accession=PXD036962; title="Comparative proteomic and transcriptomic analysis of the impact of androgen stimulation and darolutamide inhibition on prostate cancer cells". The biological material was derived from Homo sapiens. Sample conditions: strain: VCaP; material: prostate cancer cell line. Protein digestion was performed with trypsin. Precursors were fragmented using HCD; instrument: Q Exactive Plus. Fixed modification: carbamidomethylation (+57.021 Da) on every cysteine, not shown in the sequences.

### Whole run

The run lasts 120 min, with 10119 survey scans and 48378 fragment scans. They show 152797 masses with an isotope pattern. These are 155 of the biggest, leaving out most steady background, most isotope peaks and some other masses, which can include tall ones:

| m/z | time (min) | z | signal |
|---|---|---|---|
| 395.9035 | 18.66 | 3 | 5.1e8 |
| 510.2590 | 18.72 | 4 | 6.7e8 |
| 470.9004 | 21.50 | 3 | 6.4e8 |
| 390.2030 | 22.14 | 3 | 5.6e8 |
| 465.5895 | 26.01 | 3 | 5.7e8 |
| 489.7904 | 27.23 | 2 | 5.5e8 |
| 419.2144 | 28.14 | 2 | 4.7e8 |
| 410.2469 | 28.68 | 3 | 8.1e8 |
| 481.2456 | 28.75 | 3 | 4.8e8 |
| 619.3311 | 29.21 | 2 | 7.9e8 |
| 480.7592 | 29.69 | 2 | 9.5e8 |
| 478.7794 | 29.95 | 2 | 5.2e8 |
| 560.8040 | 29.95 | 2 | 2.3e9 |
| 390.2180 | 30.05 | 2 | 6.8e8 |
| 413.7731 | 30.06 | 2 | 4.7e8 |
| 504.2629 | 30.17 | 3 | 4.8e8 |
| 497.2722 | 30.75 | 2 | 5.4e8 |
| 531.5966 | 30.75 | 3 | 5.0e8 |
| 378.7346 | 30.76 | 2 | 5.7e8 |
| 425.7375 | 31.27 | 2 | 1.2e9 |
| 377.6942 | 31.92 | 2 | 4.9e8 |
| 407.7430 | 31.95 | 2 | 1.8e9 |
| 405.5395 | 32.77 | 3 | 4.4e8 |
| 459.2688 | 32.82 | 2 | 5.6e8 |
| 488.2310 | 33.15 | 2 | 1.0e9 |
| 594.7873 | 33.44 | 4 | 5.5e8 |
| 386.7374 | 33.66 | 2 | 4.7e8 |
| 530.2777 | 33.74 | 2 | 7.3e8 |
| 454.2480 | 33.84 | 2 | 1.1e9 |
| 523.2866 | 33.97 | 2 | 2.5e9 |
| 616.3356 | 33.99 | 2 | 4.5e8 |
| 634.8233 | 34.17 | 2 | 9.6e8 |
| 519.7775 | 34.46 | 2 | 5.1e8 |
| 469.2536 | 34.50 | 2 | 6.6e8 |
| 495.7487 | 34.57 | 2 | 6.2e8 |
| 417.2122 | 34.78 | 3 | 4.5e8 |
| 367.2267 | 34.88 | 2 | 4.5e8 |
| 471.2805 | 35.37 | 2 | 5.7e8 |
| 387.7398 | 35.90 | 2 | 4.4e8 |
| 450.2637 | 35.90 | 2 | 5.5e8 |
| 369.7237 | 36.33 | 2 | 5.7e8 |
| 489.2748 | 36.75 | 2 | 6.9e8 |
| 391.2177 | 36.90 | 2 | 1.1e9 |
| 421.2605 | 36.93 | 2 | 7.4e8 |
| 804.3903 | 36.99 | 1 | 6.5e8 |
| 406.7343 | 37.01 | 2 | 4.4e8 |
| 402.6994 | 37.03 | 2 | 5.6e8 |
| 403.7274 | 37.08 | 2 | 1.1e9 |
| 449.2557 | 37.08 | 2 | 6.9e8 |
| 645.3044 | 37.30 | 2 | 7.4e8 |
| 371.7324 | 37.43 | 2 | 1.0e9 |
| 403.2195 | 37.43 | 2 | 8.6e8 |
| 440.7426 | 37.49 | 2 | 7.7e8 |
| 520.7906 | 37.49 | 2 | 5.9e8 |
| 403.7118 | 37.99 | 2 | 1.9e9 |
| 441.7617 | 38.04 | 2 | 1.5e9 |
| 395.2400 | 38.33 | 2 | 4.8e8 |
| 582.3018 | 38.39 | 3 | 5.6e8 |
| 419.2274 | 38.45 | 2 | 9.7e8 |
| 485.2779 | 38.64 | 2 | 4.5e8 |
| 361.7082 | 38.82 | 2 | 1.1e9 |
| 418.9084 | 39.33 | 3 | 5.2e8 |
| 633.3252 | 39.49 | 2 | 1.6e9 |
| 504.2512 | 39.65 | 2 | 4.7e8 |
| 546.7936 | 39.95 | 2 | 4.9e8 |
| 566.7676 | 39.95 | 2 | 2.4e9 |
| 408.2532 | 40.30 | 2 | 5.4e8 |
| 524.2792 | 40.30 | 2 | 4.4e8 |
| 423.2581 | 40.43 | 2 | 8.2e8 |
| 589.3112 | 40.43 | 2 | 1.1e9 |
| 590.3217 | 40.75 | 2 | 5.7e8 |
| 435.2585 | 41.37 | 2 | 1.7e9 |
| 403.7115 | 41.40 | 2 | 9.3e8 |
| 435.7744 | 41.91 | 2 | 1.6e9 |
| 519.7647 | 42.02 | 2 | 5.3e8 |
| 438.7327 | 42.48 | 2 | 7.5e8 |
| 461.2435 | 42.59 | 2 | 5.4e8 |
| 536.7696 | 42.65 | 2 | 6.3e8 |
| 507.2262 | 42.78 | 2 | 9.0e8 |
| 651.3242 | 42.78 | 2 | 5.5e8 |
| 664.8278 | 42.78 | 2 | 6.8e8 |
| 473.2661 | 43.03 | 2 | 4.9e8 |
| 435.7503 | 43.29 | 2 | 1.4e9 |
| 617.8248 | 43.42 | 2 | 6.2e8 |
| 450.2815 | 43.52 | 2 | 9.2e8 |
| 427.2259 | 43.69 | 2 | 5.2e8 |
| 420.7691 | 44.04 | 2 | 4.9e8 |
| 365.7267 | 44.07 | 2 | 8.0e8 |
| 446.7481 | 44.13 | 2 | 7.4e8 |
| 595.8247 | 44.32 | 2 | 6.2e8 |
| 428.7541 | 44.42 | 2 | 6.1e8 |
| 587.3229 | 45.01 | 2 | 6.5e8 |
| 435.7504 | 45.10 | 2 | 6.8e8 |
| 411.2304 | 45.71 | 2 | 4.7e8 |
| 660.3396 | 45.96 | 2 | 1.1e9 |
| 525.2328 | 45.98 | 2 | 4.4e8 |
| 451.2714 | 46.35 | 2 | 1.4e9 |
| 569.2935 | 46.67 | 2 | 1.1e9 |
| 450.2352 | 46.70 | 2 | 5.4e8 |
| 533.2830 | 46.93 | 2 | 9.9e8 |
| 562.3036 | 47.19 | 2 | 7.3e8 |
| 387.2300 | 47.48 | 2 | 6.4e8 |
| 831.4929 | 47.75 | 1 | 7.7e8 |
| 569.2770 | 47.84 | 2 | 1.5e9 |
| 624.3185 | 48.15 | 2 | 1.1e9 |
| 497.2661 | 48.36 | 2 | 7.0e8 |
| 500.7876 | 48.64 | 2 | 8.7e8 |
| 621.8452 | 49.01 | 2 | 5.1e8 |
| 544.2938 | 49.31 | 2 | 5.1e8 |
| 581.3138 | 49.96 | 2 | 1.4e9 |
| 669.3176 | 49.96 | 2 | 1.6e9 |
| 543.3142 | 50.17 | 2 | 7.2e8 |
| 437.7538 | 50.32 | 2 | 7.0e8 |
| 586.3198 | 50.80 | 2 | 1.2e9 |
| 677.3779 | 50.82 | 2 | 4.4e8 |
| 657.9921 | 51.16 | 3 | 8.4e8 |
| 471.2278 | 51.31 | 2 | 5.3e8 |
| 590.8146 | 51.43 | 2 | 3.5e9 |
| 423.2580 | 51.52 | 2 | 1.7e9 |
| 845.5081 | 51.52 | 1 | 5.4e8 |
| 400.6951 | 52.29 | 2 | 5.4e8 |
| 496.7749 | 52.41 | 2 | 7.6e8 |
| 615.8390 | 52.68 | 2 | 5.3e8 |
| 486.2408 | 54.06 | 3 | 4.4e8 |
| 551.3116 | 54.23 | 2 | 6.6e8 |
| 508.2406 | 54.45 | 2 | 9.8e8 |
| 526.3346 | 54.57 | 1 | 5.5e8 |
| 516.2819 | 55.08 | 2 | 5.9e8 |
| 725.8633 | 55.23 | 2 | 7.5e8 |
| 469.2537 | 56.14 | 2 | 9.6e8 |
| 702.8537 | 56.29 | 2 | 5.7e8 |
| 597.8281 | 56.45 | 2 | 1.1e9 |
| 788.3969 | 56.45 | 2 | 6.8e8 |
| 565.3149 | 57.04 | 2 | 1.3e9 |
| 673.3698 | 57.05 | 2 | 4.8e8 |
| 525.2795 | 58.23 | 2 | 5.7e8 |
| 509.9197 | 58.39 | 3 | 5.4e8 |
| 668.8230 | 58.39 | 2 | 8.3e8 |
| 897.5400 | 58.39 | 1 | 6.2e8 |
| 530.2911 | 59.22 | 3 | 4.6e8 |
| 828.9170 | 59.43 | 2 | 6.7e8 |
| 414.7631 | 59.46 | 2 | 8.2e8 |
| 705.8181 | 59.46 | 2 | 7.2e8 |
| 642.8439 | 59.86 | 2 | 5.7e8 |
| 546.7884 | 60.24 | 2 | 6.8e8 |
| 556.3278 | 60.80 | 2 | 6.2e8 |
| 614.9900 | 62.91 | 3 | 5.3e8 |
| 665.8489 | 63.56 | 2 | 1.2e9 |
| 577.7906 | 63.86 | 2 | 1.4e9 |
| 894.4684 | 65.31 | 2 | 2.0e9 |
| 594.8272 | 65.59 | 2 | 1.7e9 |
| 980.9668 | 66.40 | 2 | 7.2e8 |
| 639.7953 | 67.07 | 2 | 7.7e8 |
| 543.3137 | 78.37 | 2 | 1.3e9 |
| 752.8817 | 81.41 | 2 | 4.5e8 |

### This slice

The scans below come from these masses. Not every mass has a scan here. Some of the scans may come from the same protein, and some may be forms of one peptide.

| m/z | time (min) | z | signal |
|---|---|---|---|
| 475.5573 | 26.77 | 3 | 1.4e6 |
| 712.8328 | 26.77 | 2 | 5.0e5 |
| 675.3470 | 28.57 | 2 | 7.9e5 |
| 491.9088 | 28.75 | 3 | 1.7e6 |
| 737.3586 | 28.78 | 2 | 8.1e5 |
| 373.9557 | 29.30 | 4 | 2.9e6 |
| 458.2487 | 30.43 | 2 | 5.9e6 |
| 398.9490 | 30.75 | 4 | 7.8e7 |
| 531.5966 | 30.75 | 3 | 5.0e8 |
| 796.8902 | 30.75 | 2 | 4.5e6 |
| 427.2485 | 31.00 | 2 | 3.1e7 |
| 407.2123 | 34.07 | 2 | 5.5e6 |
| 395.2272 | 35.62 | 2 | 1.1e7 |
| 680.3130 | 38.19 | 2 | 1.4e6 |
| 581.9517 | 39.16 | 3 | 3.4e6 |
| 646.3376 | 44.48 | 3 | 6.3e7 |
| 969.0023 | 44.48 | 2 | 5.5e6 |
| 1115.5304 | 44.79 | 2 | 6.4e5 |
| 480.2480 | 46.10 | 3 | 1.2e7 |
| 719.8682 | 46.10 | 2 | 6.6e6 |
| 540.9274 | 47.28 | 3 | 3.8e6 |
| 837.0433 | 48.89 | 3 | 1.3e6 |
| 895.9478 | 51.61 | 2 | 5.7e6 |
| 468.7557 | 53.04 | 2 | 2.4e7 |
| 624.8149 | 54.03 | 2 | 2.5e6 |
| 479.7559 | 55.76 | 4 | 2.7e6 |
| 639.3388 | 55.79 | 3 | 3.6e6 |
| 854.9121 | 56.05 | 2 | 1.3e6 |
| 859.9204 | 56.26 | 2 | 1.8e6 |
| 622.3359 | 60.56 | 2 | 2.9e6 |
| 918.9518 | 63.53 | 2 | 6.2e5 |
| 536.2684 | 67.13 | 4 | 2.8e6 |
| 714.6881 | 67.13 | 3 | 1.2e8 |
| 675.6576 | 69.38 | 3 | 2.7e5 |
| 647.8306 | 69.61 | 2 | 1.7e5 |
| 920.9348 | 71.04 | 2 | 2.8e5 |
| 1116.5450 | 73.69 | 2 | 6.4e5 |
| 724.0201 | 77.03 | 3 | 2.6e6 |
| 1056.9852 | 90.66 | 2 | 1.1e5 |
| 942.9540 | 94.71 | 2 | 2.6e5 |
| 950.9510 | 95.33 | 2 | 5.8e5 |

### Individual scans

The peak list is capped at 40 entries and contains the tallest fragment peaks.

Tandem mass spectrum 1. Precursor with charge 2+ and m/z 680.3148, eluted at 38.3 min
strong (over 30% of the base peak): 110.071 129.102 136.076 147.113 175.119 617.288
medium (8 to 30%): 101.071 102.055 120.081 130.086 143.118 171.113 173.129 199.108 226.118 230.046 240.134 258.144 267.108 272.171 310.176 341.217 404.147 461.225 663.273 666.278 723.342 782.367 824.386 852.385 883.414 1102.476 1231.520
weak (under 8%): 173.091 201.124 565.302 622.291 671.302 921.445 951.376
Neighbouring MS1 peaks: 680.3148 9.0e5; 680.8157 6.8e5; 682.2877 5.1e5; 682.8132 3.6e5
Peptide matches:
- KESYSIY[Phospho]VYK | 0.95
Matched peaks:
mz,ion
102.055,immonium E
129.102,y1-H2O
130.086,y1-NH3
136.076,immonium Y
147.113,y1
240.134,b2-H2O
258.144,b2
310.176,y2
671.302,parent-H2O++
852.385,y6
951.376,b7
1102.476,y8
1231.520,y9

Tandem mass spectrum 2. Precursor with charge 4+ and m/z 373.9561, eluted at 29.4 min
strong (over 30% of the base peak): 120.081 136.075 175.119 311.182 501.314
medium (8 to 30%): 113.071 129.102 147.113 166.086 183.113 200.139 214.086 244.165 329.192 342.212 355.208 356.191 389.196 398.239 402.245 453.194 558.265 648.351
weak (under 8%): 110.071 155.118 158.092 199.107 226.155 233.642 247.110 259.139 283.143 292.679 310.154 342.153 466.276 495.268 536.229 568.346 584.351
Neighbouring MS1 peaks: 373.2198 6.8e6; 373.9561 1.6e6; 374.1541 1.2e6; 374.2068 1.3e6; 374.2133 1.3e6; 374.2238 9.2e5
Peptide matches:
- INLYTDKDTGKPK | 0.55
Matched peaks:
mz,ion
129.102,y1-H2O
136.075,immonium Y
147.113,y1
200.139,a2
226.155,y2-H2O
244.165,y2
495.268,y9++

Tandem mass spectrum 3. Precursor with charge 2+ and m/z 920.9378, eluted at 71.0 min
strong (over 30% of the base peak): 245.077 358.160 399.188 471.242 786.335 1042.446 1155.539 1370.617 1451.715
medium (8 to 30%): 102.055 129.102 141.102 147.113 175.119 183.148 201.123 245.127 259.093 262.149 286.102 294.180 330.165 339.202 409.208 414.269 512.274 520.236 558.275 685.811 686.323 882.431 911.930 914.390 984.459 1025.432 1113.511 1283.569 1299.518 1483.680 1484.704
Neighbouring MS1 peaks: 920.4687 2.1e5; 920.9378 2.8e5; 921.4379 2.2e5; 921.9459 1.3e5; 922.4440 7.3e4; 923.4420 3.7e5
Peptide matches:
- [Formyl]-SELLSQLQQHEEESR | 0.90
Matched peaks:
mz,ion
102.055,immonium E
175.119,y1
201.123,int(LS)
245.077,b2
245.127,y2-NH3
259.093,int(EE)
262.149,y2
330.165,a3
358.160,b3
471.242,b4
520.236,y4
558.275,b5
685.811,y11++
686.323,b6
786.335,y6
911.930,parent-H2O++
914.390,y7
1025.432,y8-NH3
1042.446,y8
1155.539,y9
1370.617,y11

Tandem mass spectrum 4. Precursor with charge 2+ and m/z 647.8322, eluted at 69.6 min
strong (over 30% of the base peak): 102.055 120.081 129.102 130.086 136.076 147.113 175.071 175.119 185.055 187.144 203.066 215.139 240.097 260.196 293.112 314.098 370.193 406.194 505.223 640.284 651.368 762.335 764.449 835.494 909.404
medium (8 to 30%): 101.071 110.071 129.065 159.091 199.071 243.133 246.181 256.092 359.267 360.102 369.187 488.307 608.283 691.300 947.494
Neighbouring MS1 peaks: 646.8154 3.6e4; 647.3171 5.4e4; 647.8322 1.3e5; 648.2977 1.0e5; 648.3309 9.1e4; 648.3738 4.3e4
Peptide matches:
- DSEQALYELVK | 0.99
Matched peaks:
mz,ion
101.071,immonium Q
102.055,immonium E
129.102,y1-H2O
130.086,y1-NH3
136.076,immonium Y
147.113,y1
175.071,a2
185.055,b2-H2O
203.066,b2
246.181,y2
314.098,b3-H2O
359.267,y3
406.194,int(LYE)
488.307,y4
651.368,y5
764.449,y6
835.494,y7

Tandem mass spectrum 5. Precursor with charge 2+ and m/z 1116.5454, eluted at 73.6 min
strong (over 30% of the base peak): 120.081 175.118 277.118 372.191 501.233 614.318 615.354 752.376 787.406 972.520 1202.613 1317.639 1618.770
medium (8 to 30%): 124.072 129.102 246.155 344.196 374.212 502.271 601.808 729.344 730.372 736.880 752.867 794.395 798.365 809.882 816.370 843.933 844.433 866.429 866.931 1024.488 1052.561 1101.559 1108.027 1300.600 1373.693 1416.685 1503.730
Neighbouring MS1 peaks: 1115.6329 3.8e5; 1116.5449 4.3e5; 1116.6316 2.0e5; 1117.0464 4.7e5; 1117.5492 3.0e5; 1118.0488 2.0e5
Peptide matches:
- [Gln->pyro-Glu]-QLFEIDSVDTEGKGDIQQAR | 0.99
Matched peaks:
mz,ion
120.081,immonium F
175.118,y1
246.155,y2
277.118,int(FE)
344.196,a3
372.191,b3
374.212,y3
501.233,b4
502.271,y4
601.808,y11++
614.318,b5
615.354,y5
729.344,b6
730.372,y6
752.376,y14++
787.406,y7
798.365,b7-H2O
809.882,y15++
816.370,b7
866.429,y16++
866.931,y16++ iso1
972.520,y9
1101.559,y10
1108.027,parent-NH3++
1202.613,y11
1300.600,y12-NH3
1317.639,y12
1416.685,y13
1503.730,y14
1618.770,y15

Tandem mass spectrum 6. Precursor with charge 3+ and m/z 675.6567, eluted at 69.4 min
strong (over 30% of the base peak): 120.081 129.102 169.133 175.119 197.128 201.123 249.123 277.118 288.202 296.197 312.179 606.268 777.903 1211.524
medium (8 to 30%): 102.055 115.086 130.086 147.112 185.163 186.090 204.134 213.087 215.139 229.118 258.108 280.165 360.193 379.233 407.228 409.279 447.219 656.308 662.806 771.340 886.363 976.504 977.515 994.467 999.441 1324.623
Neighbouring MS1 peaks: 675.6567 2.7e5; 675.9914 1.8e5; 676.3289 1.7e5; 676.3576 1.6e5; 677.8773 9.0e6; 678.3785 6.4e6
Peptide matches:
- FEEPVVLPDLDDQTDHR | 0.99
Matched peaks:
mz,ion
102.055,immonium E
120.081,immonium F
169.133,int(PV-CO)
175.119,y1
197.128,int(PV)
201.123,int(DL-CO)
213.087,int(PD)
229.118,int(DL)
249.123,a2
277.118,b2
296.197,int(PVV)
312.179,y2
409.279,int(PVVL)
606.268,y10++
656.308,y5
662.806,y11++
771.340,y6
886.363,y7
999.441,y8
1211.524,y10
1324.623,y11

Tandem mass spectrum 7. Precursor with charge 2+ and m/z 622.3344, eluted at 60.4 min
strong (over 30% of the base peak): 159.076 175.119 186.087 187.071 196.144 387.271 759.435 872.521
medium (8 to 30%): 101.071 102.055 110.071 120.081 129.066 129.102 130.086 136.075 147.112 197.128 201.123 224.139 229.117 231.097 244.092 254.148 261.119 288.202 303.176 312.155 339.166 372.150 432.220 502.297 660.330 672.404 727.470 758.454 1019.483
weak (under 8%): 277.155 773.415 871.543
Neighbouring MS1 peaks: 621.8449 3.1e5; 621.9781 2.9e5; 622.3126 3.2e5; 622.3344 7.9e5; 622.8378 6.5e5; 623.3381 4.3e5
Peptide matches:
- DAGQISGLN[Deamidated]VLR | 0.99
Matched peaks:
mz,ion
101.071,immonium Q
129.066,int(AG)
159.076,a2
175.119,y1
186.087,int(GQ)
187.071,b2
201.123,int(IS)
229.117,int(LN[Deamidated])
244.092,b3
288.202,y2
372.150,b4
387.271,y3
502.297,y4
672.404,y6
759.435,y7
872.521,y8

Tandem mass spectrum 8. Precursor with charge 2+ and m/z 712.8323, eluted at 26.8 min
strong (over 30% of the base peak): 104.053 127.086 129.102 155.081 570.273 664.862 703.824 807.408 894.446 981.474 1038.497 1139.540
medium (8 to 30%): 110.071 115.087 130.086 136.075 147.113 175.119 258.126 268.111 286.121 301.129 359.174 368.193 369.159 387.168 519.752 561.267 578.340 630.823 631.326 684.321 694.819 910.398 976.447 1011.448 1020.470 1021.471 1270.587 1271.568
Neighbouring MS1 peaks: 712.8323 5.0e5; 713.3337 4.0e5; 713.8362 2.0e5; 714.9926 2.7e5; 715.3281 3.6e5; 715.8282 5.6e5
Peptide matches:
- GPMTGSSGGDR[Methyl]GGFK | 0.85
Matched peaks:
mz,ion
104.053,immonium M
127.086,a2
129.102,y1-H2O
130.086,y1-NH3
147.113,y1
155.081,b2
258.126,a3
268.111,b3-H2O
286.121,b3
359.174,a4
369.159,b4-H2O
387.168,b4
519.752,y11++
561.267,y12-H2O++
570.273,y12++
578.340,y5
684.321,y14++
703.824,parent-H2O++
807.408,y8
894.446,y9
981.474,y10
1021.471,y11-NH3
1038.497,y11
1139.540,y12
1270.587,y13

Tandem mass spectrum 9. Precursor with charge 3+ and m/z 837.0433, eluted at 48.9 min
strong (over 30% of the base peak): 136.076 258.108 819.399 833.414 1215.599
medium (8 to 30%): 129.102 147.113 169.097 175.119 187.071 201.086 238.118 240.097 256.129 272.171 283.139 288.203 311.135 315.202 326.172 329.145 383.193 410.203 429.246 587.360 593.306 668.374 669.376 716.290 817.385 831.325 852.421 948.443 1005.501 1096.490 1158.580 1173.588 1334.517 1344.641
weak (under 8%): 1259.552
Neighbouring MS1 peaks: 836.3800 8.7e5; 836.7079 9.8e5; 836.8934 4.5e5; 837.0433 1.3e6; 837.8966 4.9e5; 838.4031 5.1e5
Peptide matches: unassigned
Part of the spectrum fits: EGAAEGPLDPSGYNPAK (2+, m/z 836.89): y1 147.113, b2 187.071, b3 258.108, y3 315.202, b4 329.145, y4 429.246, y8 833.414, y9 948.443, y11 1158.580, y12 1215.599, y13 1344.641

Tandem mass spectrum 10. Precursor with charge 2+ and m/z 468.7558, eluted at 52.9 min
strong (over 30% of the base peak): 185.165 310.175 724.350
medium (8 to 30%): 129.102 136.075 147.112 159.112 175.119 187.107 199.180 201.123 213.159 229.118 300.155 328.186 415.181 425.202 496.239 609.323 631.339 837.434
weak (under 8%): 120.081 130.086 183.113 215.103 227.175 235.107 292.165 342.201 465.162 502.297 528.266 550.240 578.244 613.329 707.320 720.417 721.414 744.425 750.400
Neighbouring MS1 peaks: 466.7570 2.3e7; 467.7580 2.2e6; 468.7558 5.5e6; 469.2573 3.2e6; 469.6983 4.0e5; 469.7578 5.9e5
Peptide matches:
- VLDIADYK | 0.99
Matched peaks:
mz,ion
129.102,y1-H2O
130.086,y1-NH3
136.075,immonium Y
147.112,y1
185.165,a2
201.123,int(LD-CO)
213.159,b2
229.118,int(LD)
292.165,y2-H2O
300.155,int(DIA)
310.175,y2
328.186,b3
342.201,int(LDI)
415.181,int(DIAD)
425.202,y3
496.239,y4
609.323,y5
707.320,y6-NH3
724.350,y6
837.434,y7

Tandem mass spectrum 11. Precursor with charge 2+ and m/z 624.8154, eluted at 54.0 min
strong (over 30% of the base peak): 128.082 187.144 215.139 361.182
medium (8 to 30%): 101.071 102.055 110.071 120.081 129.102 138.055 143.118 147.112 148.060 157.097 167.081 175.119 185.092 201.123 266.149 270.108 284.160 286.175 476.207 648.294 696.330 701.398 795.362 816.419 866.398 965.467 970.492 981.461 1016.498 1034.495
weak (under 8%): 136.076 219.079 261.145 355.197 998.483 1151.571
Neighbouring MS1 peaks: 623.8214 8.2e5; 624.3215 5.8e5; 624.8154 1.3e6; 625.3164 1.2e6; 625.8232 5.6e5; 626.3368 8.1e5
Peptide matches:
- GLPGDISAAYER | 0.85
Matched peaks:
mz,ion
102.055,immonium E
136.076,immonium Y
143.118,a2
175.119,y1
696.330,y6
981.461,y9

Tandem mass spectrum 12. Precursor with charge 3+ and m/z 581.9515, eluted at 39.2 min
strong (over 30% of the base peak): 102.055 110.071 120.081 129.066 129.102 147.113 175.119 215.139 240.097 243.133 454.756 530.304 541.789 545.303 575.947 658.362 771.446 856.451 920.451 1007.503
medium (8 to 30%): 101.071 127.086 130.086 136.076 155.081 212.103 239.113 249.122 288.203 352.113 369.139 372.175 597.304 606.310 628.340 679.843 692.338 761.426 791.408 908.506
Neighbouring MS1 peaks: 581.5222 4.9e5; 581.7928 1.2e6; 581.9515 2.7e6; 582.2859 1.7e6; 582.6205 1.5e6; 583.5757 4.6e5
Peptide matches:
- QQEFESSHLQNLQR | 0.99
Matched peaks:
mz,ion
101.071,a1
102.055,immonium E
110.071,immonium H
120.081,immonium F
175.119,y1
239.113,b2-H2O
240.097,b2-NH3
369.139,b3-NH3
454.756,y7++
530.304,y4
541.789,y9++
575.947,parent-H2O+++
597.304,y10-H2O++
606.310,y10++
658.362,y5
679.843,y11++
771.446,y6
908.506,y7
Likely co-fragmented peptide: LEEVM[Oxidation]QELR (2+, m/z 581.79): b2 243.133, y2 288.203, b3 372.175, y4 545.303, y5 692.338, y6 791.408, y7 920.451

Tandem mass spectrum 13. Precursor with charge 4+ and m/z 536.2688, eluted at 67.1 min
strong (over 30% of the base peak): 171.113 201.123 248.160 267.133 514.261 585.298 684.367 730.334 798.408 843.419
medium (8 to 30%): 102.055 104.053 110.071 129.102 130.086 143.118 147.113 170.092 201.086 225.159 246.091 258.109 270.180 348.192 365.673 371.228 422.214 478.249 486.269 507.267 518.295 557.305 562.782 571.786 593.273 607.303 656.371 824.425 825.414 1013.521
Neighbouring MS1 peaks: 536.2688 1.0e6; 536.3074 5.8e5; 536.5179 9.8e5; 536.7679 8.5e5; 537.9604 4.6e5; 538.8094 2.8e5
Peptide matches:
- ERVEAVNMAEGIIHDTETK | 0.99
Matched peaks:
mz,ion
102.055,a1
104.053,immonium M
110.071,immonium H
129.102,y1-H2O
130.086,y1-NH3
143.118,int(AV-CO)
147.113,y1
171.113,int(AV)
201.086,int(EA)
246.091,int(NM)
248.160,y2
258.109,int(AEG)
365.673,y6++
422.214,y7++
478.249,y4
486.269,a4
507.267,y9++
514.261,b4
557.305,a5
562.782,y10-H2O++
571.786,y10++
585.298,b5
593.273,y5
607.303,y11++
656.371,a6
684.367,b6
730.334,y6
798.408,b7
825.414,y7-H2O
843.419,y7
1013.521,y9

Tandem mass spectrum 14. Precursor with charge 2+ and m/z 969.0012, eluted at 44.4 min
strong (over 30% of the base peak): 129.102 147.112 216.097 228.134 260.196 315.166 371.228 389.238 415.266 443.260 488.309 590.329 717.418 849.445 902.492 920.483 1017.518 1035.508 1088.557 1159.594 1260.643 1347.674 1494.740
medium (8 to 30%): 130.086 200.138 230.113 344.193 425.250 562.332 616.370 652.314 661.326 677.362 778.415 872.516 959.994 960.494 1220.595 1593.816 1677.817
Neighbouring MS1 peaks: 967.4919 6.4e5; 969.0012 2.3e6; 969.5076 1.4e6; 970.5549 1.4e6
Peptide matches:
- KSQVFSTAADGQTQVEIK | 0.99
Matched peaks:
mz,ion
129.102,y1-H2O
130.086,y1-NH3
147.112,y1
200.138,int(QV-CO)
216.097,int(SQ)
228.134,int(QV)
230.113,int(QT)
260.196,y2
315.166,int(SQV)
344.193,b3
371.228,y3-H2O
389.238,y3
415.266,a4
425.250,b4-H2O
443.260,b4
488.309,y4
562.332,a5
590.329,b5
616.370,y5
652.314,b13-H2O++
661.326,b13++
677.362,b6
717.418,y6
778.415,b7
849.445,b8
902.492,y8
920.483,b9
959.994,parent-H2O++
960.494,parent-NH3++
1017.518,y9
1035.508,b10
1088.557,y10
1159.594,y11
1220.595,b12
1260.643,y12
1347.674,y13
1494.740,y14
1593.816,y15
1677.817,b16

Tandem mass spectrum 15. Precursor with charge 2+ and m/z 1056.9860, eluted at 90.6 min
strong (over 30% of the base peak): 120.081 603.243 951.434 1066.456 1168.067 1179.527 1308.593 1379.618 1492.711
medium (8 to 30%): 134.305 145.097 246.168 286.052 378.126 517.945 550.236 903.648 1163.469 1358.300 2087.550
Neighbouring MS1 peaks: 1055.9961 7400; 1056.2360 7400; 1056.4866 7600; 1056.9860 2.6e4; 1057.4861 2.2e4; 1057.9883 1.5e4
Peptide matches:
- TAFDDAIAELDTLNED[Dehydrated]SYK | 0.20
- TAFDDAIAELDTLNE[Dehydrated]DSYK | 0.05
- TAFDDAIAELDT[Dehydrated]LNEDSYK | 0.05
- TAFDDAIAELDTLNEDS[Dehydrated]YK | 0.05
Matched peaks (top candidate):
mz,ion
120.081,immonium F
145.097,a2
378.126,int(FDD)
603.243,b6-H2O
951.434,y8
1066.456,y9
1179.527,y10
1308.593,y11
1379.618,y12
1492.711,y13

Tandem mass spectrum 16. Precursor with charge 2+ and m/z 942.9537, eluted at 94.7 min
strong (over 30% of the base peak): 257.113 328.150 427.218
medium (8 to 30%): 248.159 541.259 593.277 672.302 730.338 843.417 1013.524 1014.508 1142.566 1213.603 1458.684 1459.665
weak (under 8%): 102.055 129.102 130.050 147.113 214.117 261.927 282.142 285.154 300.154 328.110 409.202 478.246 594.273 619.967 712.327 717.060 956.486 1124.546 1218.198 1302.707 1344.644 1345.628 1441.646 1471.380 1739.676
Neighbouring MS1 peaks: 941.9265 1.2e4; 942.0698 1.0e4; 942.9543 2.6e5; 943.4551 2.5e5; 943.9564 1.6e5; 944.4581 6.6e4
Relative to scan 13, the neutral mass is about 257.15 Da lighter. The peaks in common include that scan's y1, y2, y4, y5, y6, y7 and y9. Shifted by that mass: scan 13's b4 to 257.113 (b2 here), b5 to 328.150 (b3 here), b6 to 427.218 (b4 here), b7 to 541.259 (b5 here).
Peptide matches:
- [Formyl]-VEAVNMAEGIIHDTETK | 0.90
Matched peaks:
mz,ion
102.055,immonium E
129.102,y1-H2O
147.113,y1
214.117,int(VN)
248.159,y2
257.113,b2
285.154,int(AVN)
300.154,a3
328.150,b3
409.202,b4-H2O
427.218,b4
478.246,y4
541.259,b5
593.277,y5
672.302,b6
712.327,y6-H2O
730.338,y6
843.417,y7
1013.524,y9
1124.546,y10-H2O
1142.566,y10
1213.603,y11
1344.644,y12
1441.646,y13-NH3
1458.684,y13

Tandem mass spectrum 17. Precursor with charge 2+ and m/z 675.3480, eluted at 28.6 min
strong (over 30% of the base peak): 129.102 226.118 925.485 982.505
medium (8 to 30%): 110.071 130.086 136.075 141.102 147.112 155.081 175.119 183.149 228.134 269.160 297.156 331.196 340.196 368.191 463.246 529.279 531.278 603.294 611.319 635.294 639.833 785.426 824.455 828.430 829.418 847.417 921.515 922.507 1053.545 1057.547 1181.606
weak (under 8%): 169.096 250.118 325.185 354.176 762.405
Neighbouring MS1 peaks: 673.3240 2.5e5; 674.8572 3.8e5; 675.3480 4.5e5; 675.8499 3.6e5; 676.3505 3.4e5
Peptide matches:
- APGAAGPPSGQIGNR | 0.99
Matched peaks:
mz,ion
141.102,a2
169.096,b2
175.119,y1
226.118,b3
269.160,a4
297.156,b4
340.196,a5
354.176,int(PGAAG)
368.191,b5
463.246,y9++
639.833,y14++
828.430,y8
925.485,y9
982.505,y10
1053.545,y11
1181.606,y13

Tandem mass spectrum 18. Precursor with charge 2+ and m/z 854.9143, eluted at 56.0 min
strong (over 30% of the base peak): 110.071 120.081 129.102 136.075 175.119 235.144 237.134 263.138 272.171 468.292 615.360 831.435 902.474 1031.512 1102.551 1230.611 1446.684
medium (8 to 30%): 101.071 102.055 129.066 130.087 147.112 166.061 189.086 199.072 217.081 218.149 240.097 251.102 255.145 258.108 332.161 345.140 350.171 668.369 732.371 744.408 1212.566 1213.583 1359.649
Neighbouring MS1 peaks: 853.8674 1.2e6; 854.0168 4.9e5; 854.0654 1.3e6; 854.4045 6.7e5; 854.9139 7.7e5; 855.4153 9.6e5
Peptide matches:
- VYSEQAEASEFPVPR | 0.99
Matched peaks:
mz,ion
101.071,immonium Q
102.055,immonium E
120.081,immonium F
136.075,immonium Y
175.119,y1
189.086,int(SE-CO)
199.072,int(SE-H2O)
217.081,int(SE)
235.144,a2
240.097,int(EQ-H2O)
251.102,int(YS)
255.145,y2-NH3
258.108,int(EQ)
263.138,b2
272.171,y2
332.161,b3-H2O
345.140,int(SEQ)
350.171,b3
468.292,y4
615.360,y5
744.408,y6
831.435,y7
902.474,y8
1031.512,y9
1102.551,y10
1213.583,y11-NH3
1230.611,y11
1359.649,y12
1446.684,y13

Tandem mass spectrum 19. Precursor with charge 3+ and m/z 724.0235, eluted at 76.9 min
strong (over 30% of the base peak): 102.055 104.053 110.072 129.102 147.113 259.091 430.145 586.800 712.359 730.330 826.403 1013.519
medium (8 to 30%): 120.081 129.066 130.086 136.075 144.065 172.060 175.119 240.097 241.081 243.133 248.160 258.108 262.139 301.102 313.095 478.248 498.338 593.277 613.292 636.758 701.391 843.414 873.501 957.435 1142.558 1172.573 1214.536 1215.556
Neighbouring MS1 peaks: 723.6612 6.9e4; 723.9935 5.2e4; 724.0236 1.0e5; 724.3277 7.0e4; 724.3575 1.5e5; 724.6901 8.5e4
Relative to scan 13, this peptide measures about 28.00 Da heavier. Recurring here: that scan's y1, y2, y4, y5, y6, y7 and y9. Moved by the same mass: that scan's b5 to 613.292, b6 to 712.359, b7 to 826.403.
Peptide matches:
- [Formyl]-ERVEAVNMAEGIIHDTETK | 0.65
Matched peaks:
mz,ion
102.055,immonium E
104.053,immonium M
110.072,immonium H
129.102,y1-H2O
130.086,y1-NH3
147.113,y1
240.097,int(AEG-H2O)
248.160,y2
258.108,int(AEG)
478.248,y4
593.277,y5
613.292,b5
712.359,b6
730.330,y6
826.403,b7
843.414,y7
957.435,b8
1013.519,y9
1142.558,y10
1214.536,b11

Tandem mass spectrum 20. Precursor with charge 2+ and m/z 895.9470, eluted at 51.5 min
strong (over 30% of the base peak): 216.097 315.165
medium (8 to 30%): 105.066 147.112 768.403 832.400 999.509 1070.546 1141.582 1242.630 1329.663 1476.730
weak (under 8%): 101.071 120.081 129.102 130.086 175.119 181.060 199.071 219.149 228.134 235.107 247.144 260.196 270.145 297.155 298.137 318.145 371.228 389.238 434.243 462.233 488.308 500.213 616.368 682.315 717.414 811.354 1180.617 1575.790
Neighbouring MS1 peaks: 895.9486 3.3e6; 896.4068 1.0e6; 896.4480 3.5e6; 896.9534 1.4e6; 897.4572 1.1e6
Compared with scan 14, this peptide measures about 146.11 Da lighter. Shared peaks include scan 14's y1, y2, y3, y4, y5 and y6.
Peptide matches:
- SQVFSTAAD[Dehydrated]GQTQVEIK | 0.85
Matched peaks:
mz,ion
101.071,immonium Q
120.081,immonium F
129.102,y1-H2O
130.086,y1-NH3
147.112,y1
199.071,b2-NH3
216.097,b2
219.149,int(VF-CO)
228.134,int(QV)
235.107,int(FS)
247.144,int(VF)
260.196,y2
297.155,b3-H2O
298.137,b3-NH3
315.165,b3
371.228,y3-H2O
389.238,y3
462.233,b4
488.308,y4
616.368,y5
717.414,y6
999.509,y9
1070.546,y10
1141.582,y11
1242.630,y12
1329.663,y13
1476.730,y14
1575.790,y15

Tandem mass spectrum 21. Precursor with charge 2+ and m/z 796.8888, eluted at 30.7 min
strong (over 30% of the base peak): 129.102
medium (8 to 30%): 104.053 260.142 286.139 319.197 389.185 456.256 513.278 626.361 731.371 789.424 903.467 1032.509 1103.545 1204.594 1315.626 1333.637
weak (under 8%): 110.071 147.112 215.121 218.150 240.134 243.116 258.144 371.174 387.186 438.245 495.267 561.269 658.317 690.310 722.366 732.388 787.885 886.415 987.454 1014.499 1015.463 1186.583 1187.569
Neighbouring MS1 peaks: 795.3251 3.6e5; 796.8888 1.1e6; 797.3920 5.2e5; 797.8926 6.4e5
Peptide matches:
- MKETAENYLGHTAK | 0.99
Matched peaks:
mz,ion
104.053,immonium M
110.071,immonium H
129.102,y1-H2O
147.112,y1
218.150,y2
240.134,int(KE-H2O)
243.116,b2-NH3
258.144,int(KE)
260.142,b2
319.197,y3
371.174,b3-H2O
389.185,b3
438.245,y4-H2O
456.256,y4
495.267,y5-H2O
513.278,y5
561.269,b5
626.361,y6
658.317,y12-H2O++
690.310,b6
722.366,y13-H2O++
731.371,y13++
787.885,parent-H2O++
789.424,y7
903.467,y8
1014.499,y9-H2O
1032.509,y9
1103.545,y10
1186.583,y11-H2O
1187.569,y11-NH3
1204.594,y11
1315.626,y12-H2O
1333.637,y12

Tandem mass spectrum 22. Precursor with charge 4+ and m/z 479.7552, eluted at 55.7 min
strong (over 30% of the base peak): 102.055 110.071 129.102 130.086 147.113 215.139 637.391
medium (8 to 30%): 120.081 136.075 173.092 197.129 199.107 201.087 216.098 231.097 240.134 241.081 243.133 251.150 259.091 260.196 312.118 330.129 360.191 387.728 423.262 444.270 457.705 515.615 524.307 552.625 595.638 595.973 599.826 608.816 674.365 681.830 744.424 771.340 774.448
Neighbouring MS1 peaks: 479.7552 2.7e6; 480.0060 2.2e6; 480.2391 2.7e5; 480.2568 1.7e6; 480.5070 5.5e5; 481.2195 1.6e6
Peptide matches:
- LEEAEKEAELHLTYLK | 0.99
Matched peaks:
mz,ion
102.055,immonium E
110.071,immonium H
129.102,y1-H2O
130.086,y1-NH3
136.075,immonium Y
147.113,y1
173.092,int(EA-CO)
201.087,int(EA)
215.139,a2
231.097,int(EE-CO)
241.081,int(EE-H2O)
243.133,b2
251.150,int(LH)
259.091,int(EE)
260.196,y2
312.118,int(EEA-H2O)
330.129,int(EEA)
387.728,y6++
423.262,y3
444.270,y7++
515.615,y13+++
524.307,y4
599.826,y10-H2O++
637.391,y5
774.448,y6

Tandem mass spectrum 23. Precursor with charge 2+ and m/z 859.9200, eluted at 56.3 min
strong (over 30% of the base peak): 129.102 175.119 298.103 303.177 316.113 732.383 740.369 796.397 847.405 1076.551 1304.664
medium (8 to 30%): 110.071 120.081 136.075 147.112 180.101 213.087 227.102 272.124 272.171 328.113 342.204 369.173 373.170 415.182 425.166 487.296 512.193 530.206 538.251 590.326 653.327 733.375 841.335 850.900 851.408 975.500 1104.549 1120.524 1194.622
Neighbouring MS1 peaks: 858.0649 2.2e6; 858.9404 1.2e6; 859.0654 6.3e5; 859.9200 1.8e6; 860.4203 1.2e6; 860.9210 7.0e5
Peptide matches:
- [Formyl]-ETGVDLTKDNMALQR | 0.75
Matched peaks:
mz,ion
175.119,y1
272.124,int(GVD)
298.103,b3-H2O
303.177,y2
316.113,b3
373.170,int(TGVD)
415.182,b4
487.296,y4
512.193,b5-H2O
530.206,b5
732.383,y6
847.405,y7
851.408,parent-NH3++
975.500,y8
1076.551,y9
1304.664,y11

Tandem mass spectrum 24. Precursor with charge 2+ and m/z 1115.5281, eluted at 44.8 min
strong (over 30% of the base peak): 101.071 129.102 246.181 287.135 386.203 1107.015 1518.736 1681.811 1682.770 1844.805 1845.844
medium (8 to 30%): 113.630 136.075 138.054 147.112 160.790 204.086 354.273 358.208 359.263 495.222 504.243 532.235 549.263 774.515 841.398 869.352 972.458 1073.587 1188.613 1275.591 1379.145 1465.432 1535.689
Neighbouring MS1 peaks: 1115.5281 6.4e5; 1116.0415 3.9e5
Peptide matches:
- TGQVYYNTDDEREGGSVLVK | 0.90
Matched peaks:
mz,ion
101.071,immonium Q
129.102,y1-H2O
136.075,immonium Y
147.112,y1
246.181,y2
287.135,b3
358.208,a4
359.263,y3
386.203,b4
532.235,b5-NH3
549.263,b5
841.398,y15++
972.458,y17++
1073.587,y10
1107.015,parent-NH3++
1188.613,y11
1518.736,y14
1681.811,y15

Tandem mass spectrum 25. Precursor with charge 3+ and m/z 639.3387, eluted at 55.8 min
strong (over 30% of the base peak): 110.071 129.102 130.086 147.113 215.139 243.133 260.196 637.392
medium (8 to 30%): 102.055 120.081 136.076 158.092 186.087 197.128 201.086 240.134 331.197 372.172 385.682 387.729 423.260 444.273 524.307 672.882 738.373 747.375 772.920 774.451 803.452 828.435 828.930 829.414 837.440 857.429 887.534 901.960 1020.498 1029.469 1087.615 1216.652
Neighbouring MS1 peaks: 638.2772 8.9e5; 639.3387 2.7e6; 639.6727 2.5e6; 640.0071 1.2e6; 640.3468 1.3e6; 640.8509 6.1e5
The same neutral mass as scan 22, at another charge and at about the same time. The peaks in common include scan 22's y1, y2, y3, y4, y5, y6, y6++ and y7++.
Peptide matches:
- LEEAEKEAELHLTYLK | 0.99
Matched peaks:
mz,ion
102.055,immonium E
110.071,immonium H
129.102,y1-H2O
130.086,y1-NH3
136.076,immonium Y
147.113,y1
201.086,int(EA)
215.139,a2
243.133,b2
260.196,y2
372.172,b3
387.729,y6++
423.260,y3
444.273,y7++
524.307,y4
637.392,y5
672.882,y11++
738.373,b13-H2O++
747.375,b13++
772.920,y13++
774.451,y6
828.435,y14-H2O++
828.930,y14-NH3++
837.440,y14++
887.534,y7
901.960,y15++
1029.469,b9
1087.615,y9
1216.652,y10

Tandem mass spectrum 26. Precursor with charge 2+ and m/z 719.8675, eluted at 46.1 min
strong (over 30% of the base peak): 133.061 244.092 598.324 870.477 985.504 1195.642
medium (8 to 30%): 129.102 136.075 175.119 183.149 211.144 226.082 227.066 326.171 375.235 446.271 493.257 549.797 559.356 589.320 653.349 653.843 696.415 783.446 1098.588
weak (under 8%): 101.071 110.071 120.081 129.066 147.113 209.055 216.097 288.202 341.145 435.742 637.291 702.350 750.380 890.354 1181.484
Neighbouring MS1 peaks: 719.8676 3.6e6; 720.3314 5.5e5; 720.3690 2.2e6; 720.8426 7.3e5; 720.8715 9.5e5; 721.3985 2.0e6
Peptide matches:
- DQPLDSSHIASIR | 0.99
Matched peaks:
mz,ion
101.071,immonium Q
110.071,immonium H
175.119,y1
183.149,int(PL-CO)
211.144,int(PL)
216.097,a2
226.082,b2-H2O
227.066,b2-NH3
244.092,b2
288.202,y2
326.171,int(PLD)
341.145,b3
375.235,y3
435.742,y8++
446.271,y4
493.257,y9++
549.797,y10++
559.356,y5
589.320,y11-H2O++
598.324,y11++
637.291,int(PLDSSH)
653.349,y12-H2O++
653.843,y12-NH3++
696.415,y6
783.446,y7
870.477,y8
985.504,y9
1098.588,y10
1195.642,y11

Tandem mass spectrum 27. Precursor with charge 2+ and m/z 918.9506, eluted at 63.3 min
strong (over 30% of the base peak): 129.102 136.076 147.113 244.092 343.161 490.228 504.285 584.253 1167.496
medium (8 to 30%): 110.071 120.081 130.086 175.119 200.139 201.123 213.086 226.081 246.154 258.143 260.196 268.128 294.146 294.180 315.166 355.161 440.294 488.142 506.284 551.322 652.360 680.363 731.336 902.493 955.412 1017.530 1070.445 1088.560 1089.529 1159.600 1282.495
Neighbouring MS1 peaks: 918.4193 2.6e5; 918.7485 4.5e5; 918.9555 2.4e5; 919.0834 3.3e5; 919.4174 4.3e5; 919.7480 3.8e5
Relative to scan 14, the neutral mass is about 100.10 Da lighter. The peaks in common include scan 14's y1, y2, y8, y10 and y11. Moved by the same mass: scan 14's b3 to 244.092 (b2 here), b4 to 343.161 (b3 here), b5 to 490.228 (b4 here).
Peptide matches:
- [Formyl]-SQVFSTAADGQTQVEIK | 0.90
Matched peaks:
mz,ion
120.081,immonium F
129.102,y1-H2O
130.086,y1-NH3
147.113,y1
226.081,b2-H2O
244.092,b2
260.196,y2
315.166,a3
343.161,b3
490.228,b4
731.336,b7-H2O
902.493,y8
1088.560,y10
1159.600,y11

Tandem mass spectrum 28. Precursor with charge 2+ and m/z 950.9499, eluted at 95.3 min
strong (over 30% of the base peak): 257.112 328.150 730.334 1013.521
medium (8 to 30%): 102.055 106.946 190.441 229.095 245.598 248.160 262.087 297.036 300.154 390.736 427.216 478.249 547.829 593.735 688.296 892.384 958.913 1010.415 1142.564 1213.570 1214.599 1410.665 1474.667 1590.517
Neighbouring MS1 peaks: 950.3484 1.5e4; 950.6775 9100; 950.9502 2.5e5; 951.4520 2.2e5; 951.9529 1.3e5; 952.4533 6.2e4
Against scan 16, the neutral mass is about 15.99 Da heavier. Recurring here: scan 16's b2, b3, b4, y2, y4, y6, y9 and y10. Shifted by that mass: that scan's b6 to 688.296, y13 to 1474.667.
Peptide matches:
- [Formyl]-VEAVNM[Oxidation]AEGIIHDTETK | 0.90
Matched peaks:
mz,ion
102.055,immonium E
248.160,y2
257.112,b2
300.154,a3
328.150,b3
427.216,b4
478.249,y4
688.296,b6
730.334,y6
1013.521,y9
1142.564,y10
1474.667,y13

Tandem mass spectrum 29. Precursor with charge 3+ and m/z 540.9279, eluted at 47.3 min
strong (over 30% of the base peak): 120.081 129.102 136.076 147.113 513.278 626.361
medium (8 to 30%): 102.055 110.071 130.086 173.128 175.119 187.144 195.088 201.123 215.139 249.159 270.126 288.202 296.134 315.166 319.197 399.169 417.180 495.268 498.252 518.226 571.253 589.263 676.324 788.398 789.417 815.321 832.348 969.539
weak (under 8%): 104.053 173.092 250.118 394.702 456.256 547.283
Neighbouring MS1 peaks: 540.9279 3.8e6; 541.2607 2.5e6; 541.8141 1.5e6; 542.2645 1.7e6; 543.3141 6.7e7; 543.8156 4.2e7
Relative to scan 21, this peptide measures about 28.00 Da heavier. Recurring here: scan 21's y1, y3, y4, y5, y6 and y7. Shifted by that mass: that scan's b3 to 417.180, b5 to 589.263.
Peptide matches:
- [Formyl]-MKETAENYLGHTAK | 0.85
Matched peaks:
mz,ion
102.055,immonium E
104.053,immonium M
110.071,immonium H
129.102,y1-H2O
130.086,y1-NH3
136.076,immonium Y
147.113,y1
173.092,int(TA)
195.088,int(GH)
201.123,y2-NH3
270.126,b2-H2O
296.134,int(GHT)
319.197,y3
399.169,b3-H2O
417.180,b3
456.256,y4
495.268,y5-H2O
513.278,y5
518.226,b4
571.253,b5-H2O
589.263,b5
626.361,y6
789.417,y7
815.321,b7-NH3
832.348,b7

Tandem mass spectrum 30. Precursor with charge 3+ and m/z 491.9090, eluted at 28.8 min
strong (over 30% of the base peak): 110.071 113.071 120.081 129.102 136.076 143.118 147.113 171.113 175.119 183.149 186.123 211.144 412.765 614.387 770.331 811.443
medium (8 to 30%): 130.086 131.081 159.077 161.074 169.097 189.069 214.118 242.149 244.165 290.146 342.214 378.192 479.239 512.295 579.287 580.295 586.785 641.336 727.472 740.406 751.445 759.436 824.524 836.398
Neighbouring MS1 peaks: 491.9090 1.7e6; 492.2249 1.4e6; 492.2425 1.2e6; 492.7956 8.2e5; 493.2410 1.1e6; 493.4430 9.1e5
Peptide matches:
- GMLGASPNRPDSSGK | 0.90
Matched peaks:
mz,ion
129.102,y1-H2O
130.086,y1-NH3
147.113,y1
161.074,a2
186.123,y2-H2O
189.069,b2
479.239,y9++
586.785,y12++

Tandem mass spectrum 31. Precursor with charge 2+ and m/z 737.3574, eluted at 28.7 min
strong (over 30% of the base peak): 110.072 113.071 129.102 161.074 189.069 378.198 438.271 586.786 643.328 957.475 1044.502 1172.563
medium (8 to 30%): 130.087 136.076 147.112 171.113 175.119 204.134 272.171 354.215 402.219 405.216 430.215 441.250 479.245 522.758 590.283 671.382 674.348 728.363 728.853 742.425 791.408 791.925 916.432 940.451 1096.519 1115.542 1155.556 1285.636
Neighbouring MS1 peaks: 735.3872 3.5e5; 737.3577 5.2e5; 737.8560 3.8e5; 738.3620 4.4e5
Same neutral mass as scan 30, at another charge and at about the same time. The peaks in common include that scan's b2, y1, y9++ and y12++.
Peptide matches:
- GMLGASPNRPDSSGK | 0.99
Matched peaks:
mz,ion
129.102,y1-H2O
130.087,y1-NH3
147.112,y1
161.074,a2
171.113,int(LG)
189.069,b2
204.134,y2
378.198,y4
402.219,a5
430.215,b5
479.245,y9++
522.758,y10++
586.786,y12++
590.283,y6
643.328,y13++
940.451,y9-NH3
957.475,y9
1044.502,y10
1096.519,b11
1115.542,y11
1172.563,y12

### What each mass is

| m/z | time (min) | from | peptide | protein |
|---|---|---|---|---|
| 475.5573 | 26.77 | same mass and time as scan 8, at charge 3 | GPMTGSSGGDR[Methyl]GGFK | TAF15 |
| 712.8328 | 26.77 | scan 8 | GPMTGSSGGDR[Methyl]GGFK | TAF15 |
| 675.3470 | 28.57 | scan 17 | APGAAGPPSGQIGNR | FAM219B |
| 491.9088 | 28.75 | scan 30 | GMLGASPNRPDSSGK | FAM219B |
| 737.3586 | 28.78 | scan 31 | GMLGASPNRPDSSGK | FAM219B |
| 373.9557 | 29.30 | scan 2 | INLYTDKDTGKPK (uncertain) | TAF15, if the peptide is right |
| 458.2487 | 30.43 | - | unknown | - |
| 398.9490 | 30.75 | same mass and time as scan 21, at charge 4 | MKETAENYLGHTAK | HSPA9 |
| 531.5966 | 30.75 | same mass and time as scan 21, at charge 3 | MKETAENYLGHTAK | HSPA9 |
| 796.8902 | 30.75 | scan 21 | MKETAENYLGHTAK | HSPA9 |
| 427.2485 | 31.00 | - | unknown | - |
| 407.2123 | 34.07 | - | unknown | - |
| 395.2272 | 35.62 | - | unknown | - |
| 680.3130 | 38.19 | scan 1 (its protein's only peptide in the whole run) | KESYSIY[Phospho]VYK | H2BC11 (or a close relative) (rests on one peptide) |
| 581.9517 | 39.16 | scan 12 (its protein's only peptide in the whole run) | QQEFESSHLQNLQR | RBBP8NL (rests on one peptide) |
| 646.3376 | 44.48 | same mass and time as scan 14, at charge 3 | KSQVFSTAADGQTQVEIK | HSPA9 |
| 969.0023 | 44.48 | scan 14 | KSQVFSTAADGQTQVEIK | HSPA9 |
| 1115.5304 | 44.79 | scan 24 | TGQVYYNTDDEREGGSVLVK | GRHL2 |
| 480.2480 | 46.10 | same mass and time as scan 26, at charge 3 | DQPLDSSHIASIR | OPLAH |
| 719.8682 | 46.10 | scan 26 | DQPLDSSHIASIR | OPLAH |
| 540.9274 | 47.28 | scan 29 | [Formyl]-MKETAENYLGHTAK | HSPA9 |
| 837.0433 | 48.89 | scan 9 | unknown | - |
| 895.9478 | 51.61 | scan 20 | SQVFSTAAD[Dehydrated]GQTQVEIK | HSPA9 |
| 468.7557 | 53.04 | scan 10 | VLDIADYK | GRHL2 |
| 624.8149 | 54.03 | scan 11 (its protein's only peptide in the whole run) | GLPGDISAAYER | MMP15 (rests on one peptide) |
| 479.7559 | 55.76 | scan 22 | LEEAEKEAELHLTYLK | RNF214 |
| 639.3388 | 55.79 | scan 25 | LEEAEKEAELHLTYLK | RNF214 |
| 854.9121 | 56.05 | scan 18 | VYSEQAEASEFPVPR | HELZ2 |
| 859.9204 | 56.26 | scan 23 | [Formyl]-ETGVDLTKDNMALQR (uncertain) | HSPA9, if the peptide is right |
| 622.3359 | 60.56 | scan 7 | DAGQISGLN[Deamidated]VLR | HSPA9 |
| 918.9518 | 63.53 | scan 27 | [Formyl]-SQVFSTAADGQTQVEIK | HSPA9 |
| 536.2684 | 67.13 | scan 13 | ERVEAVNMAEGIIHDTETK | HSPA9 |
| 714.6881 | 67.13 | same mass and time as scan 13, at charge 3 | ERVEAVNMAEGIIHDTETK | HSPA9 |
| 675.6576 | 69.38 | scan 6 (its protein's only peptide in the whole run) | FEEPVVLPDLDDQTDHR | NOTCH1 (rests on one peptide) |
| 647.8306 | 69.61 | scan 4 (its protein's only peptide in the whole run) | DSEQALYELVK | MIER2 (rests on one peptide) |
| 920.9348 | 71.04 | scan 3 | [Formyl]-SELLSQLQQHEEESR | MRPS31 |
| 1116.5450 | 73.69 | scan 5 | [Gln->pyro-Glu]-QLFEIDSVDTEGKGDIQQAR | BAG5 |
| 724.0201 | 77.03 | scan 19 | [Formyl]-ERVEAVNMAEGIIHDTETK (uncertain) | HSPA9, if the peptide is right |
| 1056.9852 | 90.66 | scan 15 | TAFDDAIAELDTLNED[Dehydrated]SYK (only a guess) | YWHAG, if the peptide is right |
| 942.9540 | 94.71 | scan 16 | [Formyl]-VEAVNMAEGIIHDTETK | HSPA9 |
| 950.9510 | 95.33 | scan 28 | [Formyl]-VEAVNM[Oxidation]AEGIIHDTETK | HSPA9 |

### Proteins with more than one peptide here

- Scans 7, 13, 14, 16, 20, 21, 27, 28 and 29: 6 peptides of Stress-70 protein, mitochondrial (HSPA9, P38646). These scans cover residues 174-187, 207-218, 468-485 and 577-595 of its 679 residues. Scans 19 and 23 may belong here too.
- Scans 10 and 24: 2 peptides of Grainyhead-like protein 2 homolog (GRHL2, Q6ISB3). These scans cover residues 331-338 and 493-512 of its 625 residues.
- Scans 17, 30 and 31: 2 peptides of Protein FAM219B (FAM219B, Q5XKK7). These scans cover residues 27-41 and 86-100 of its 198 residues.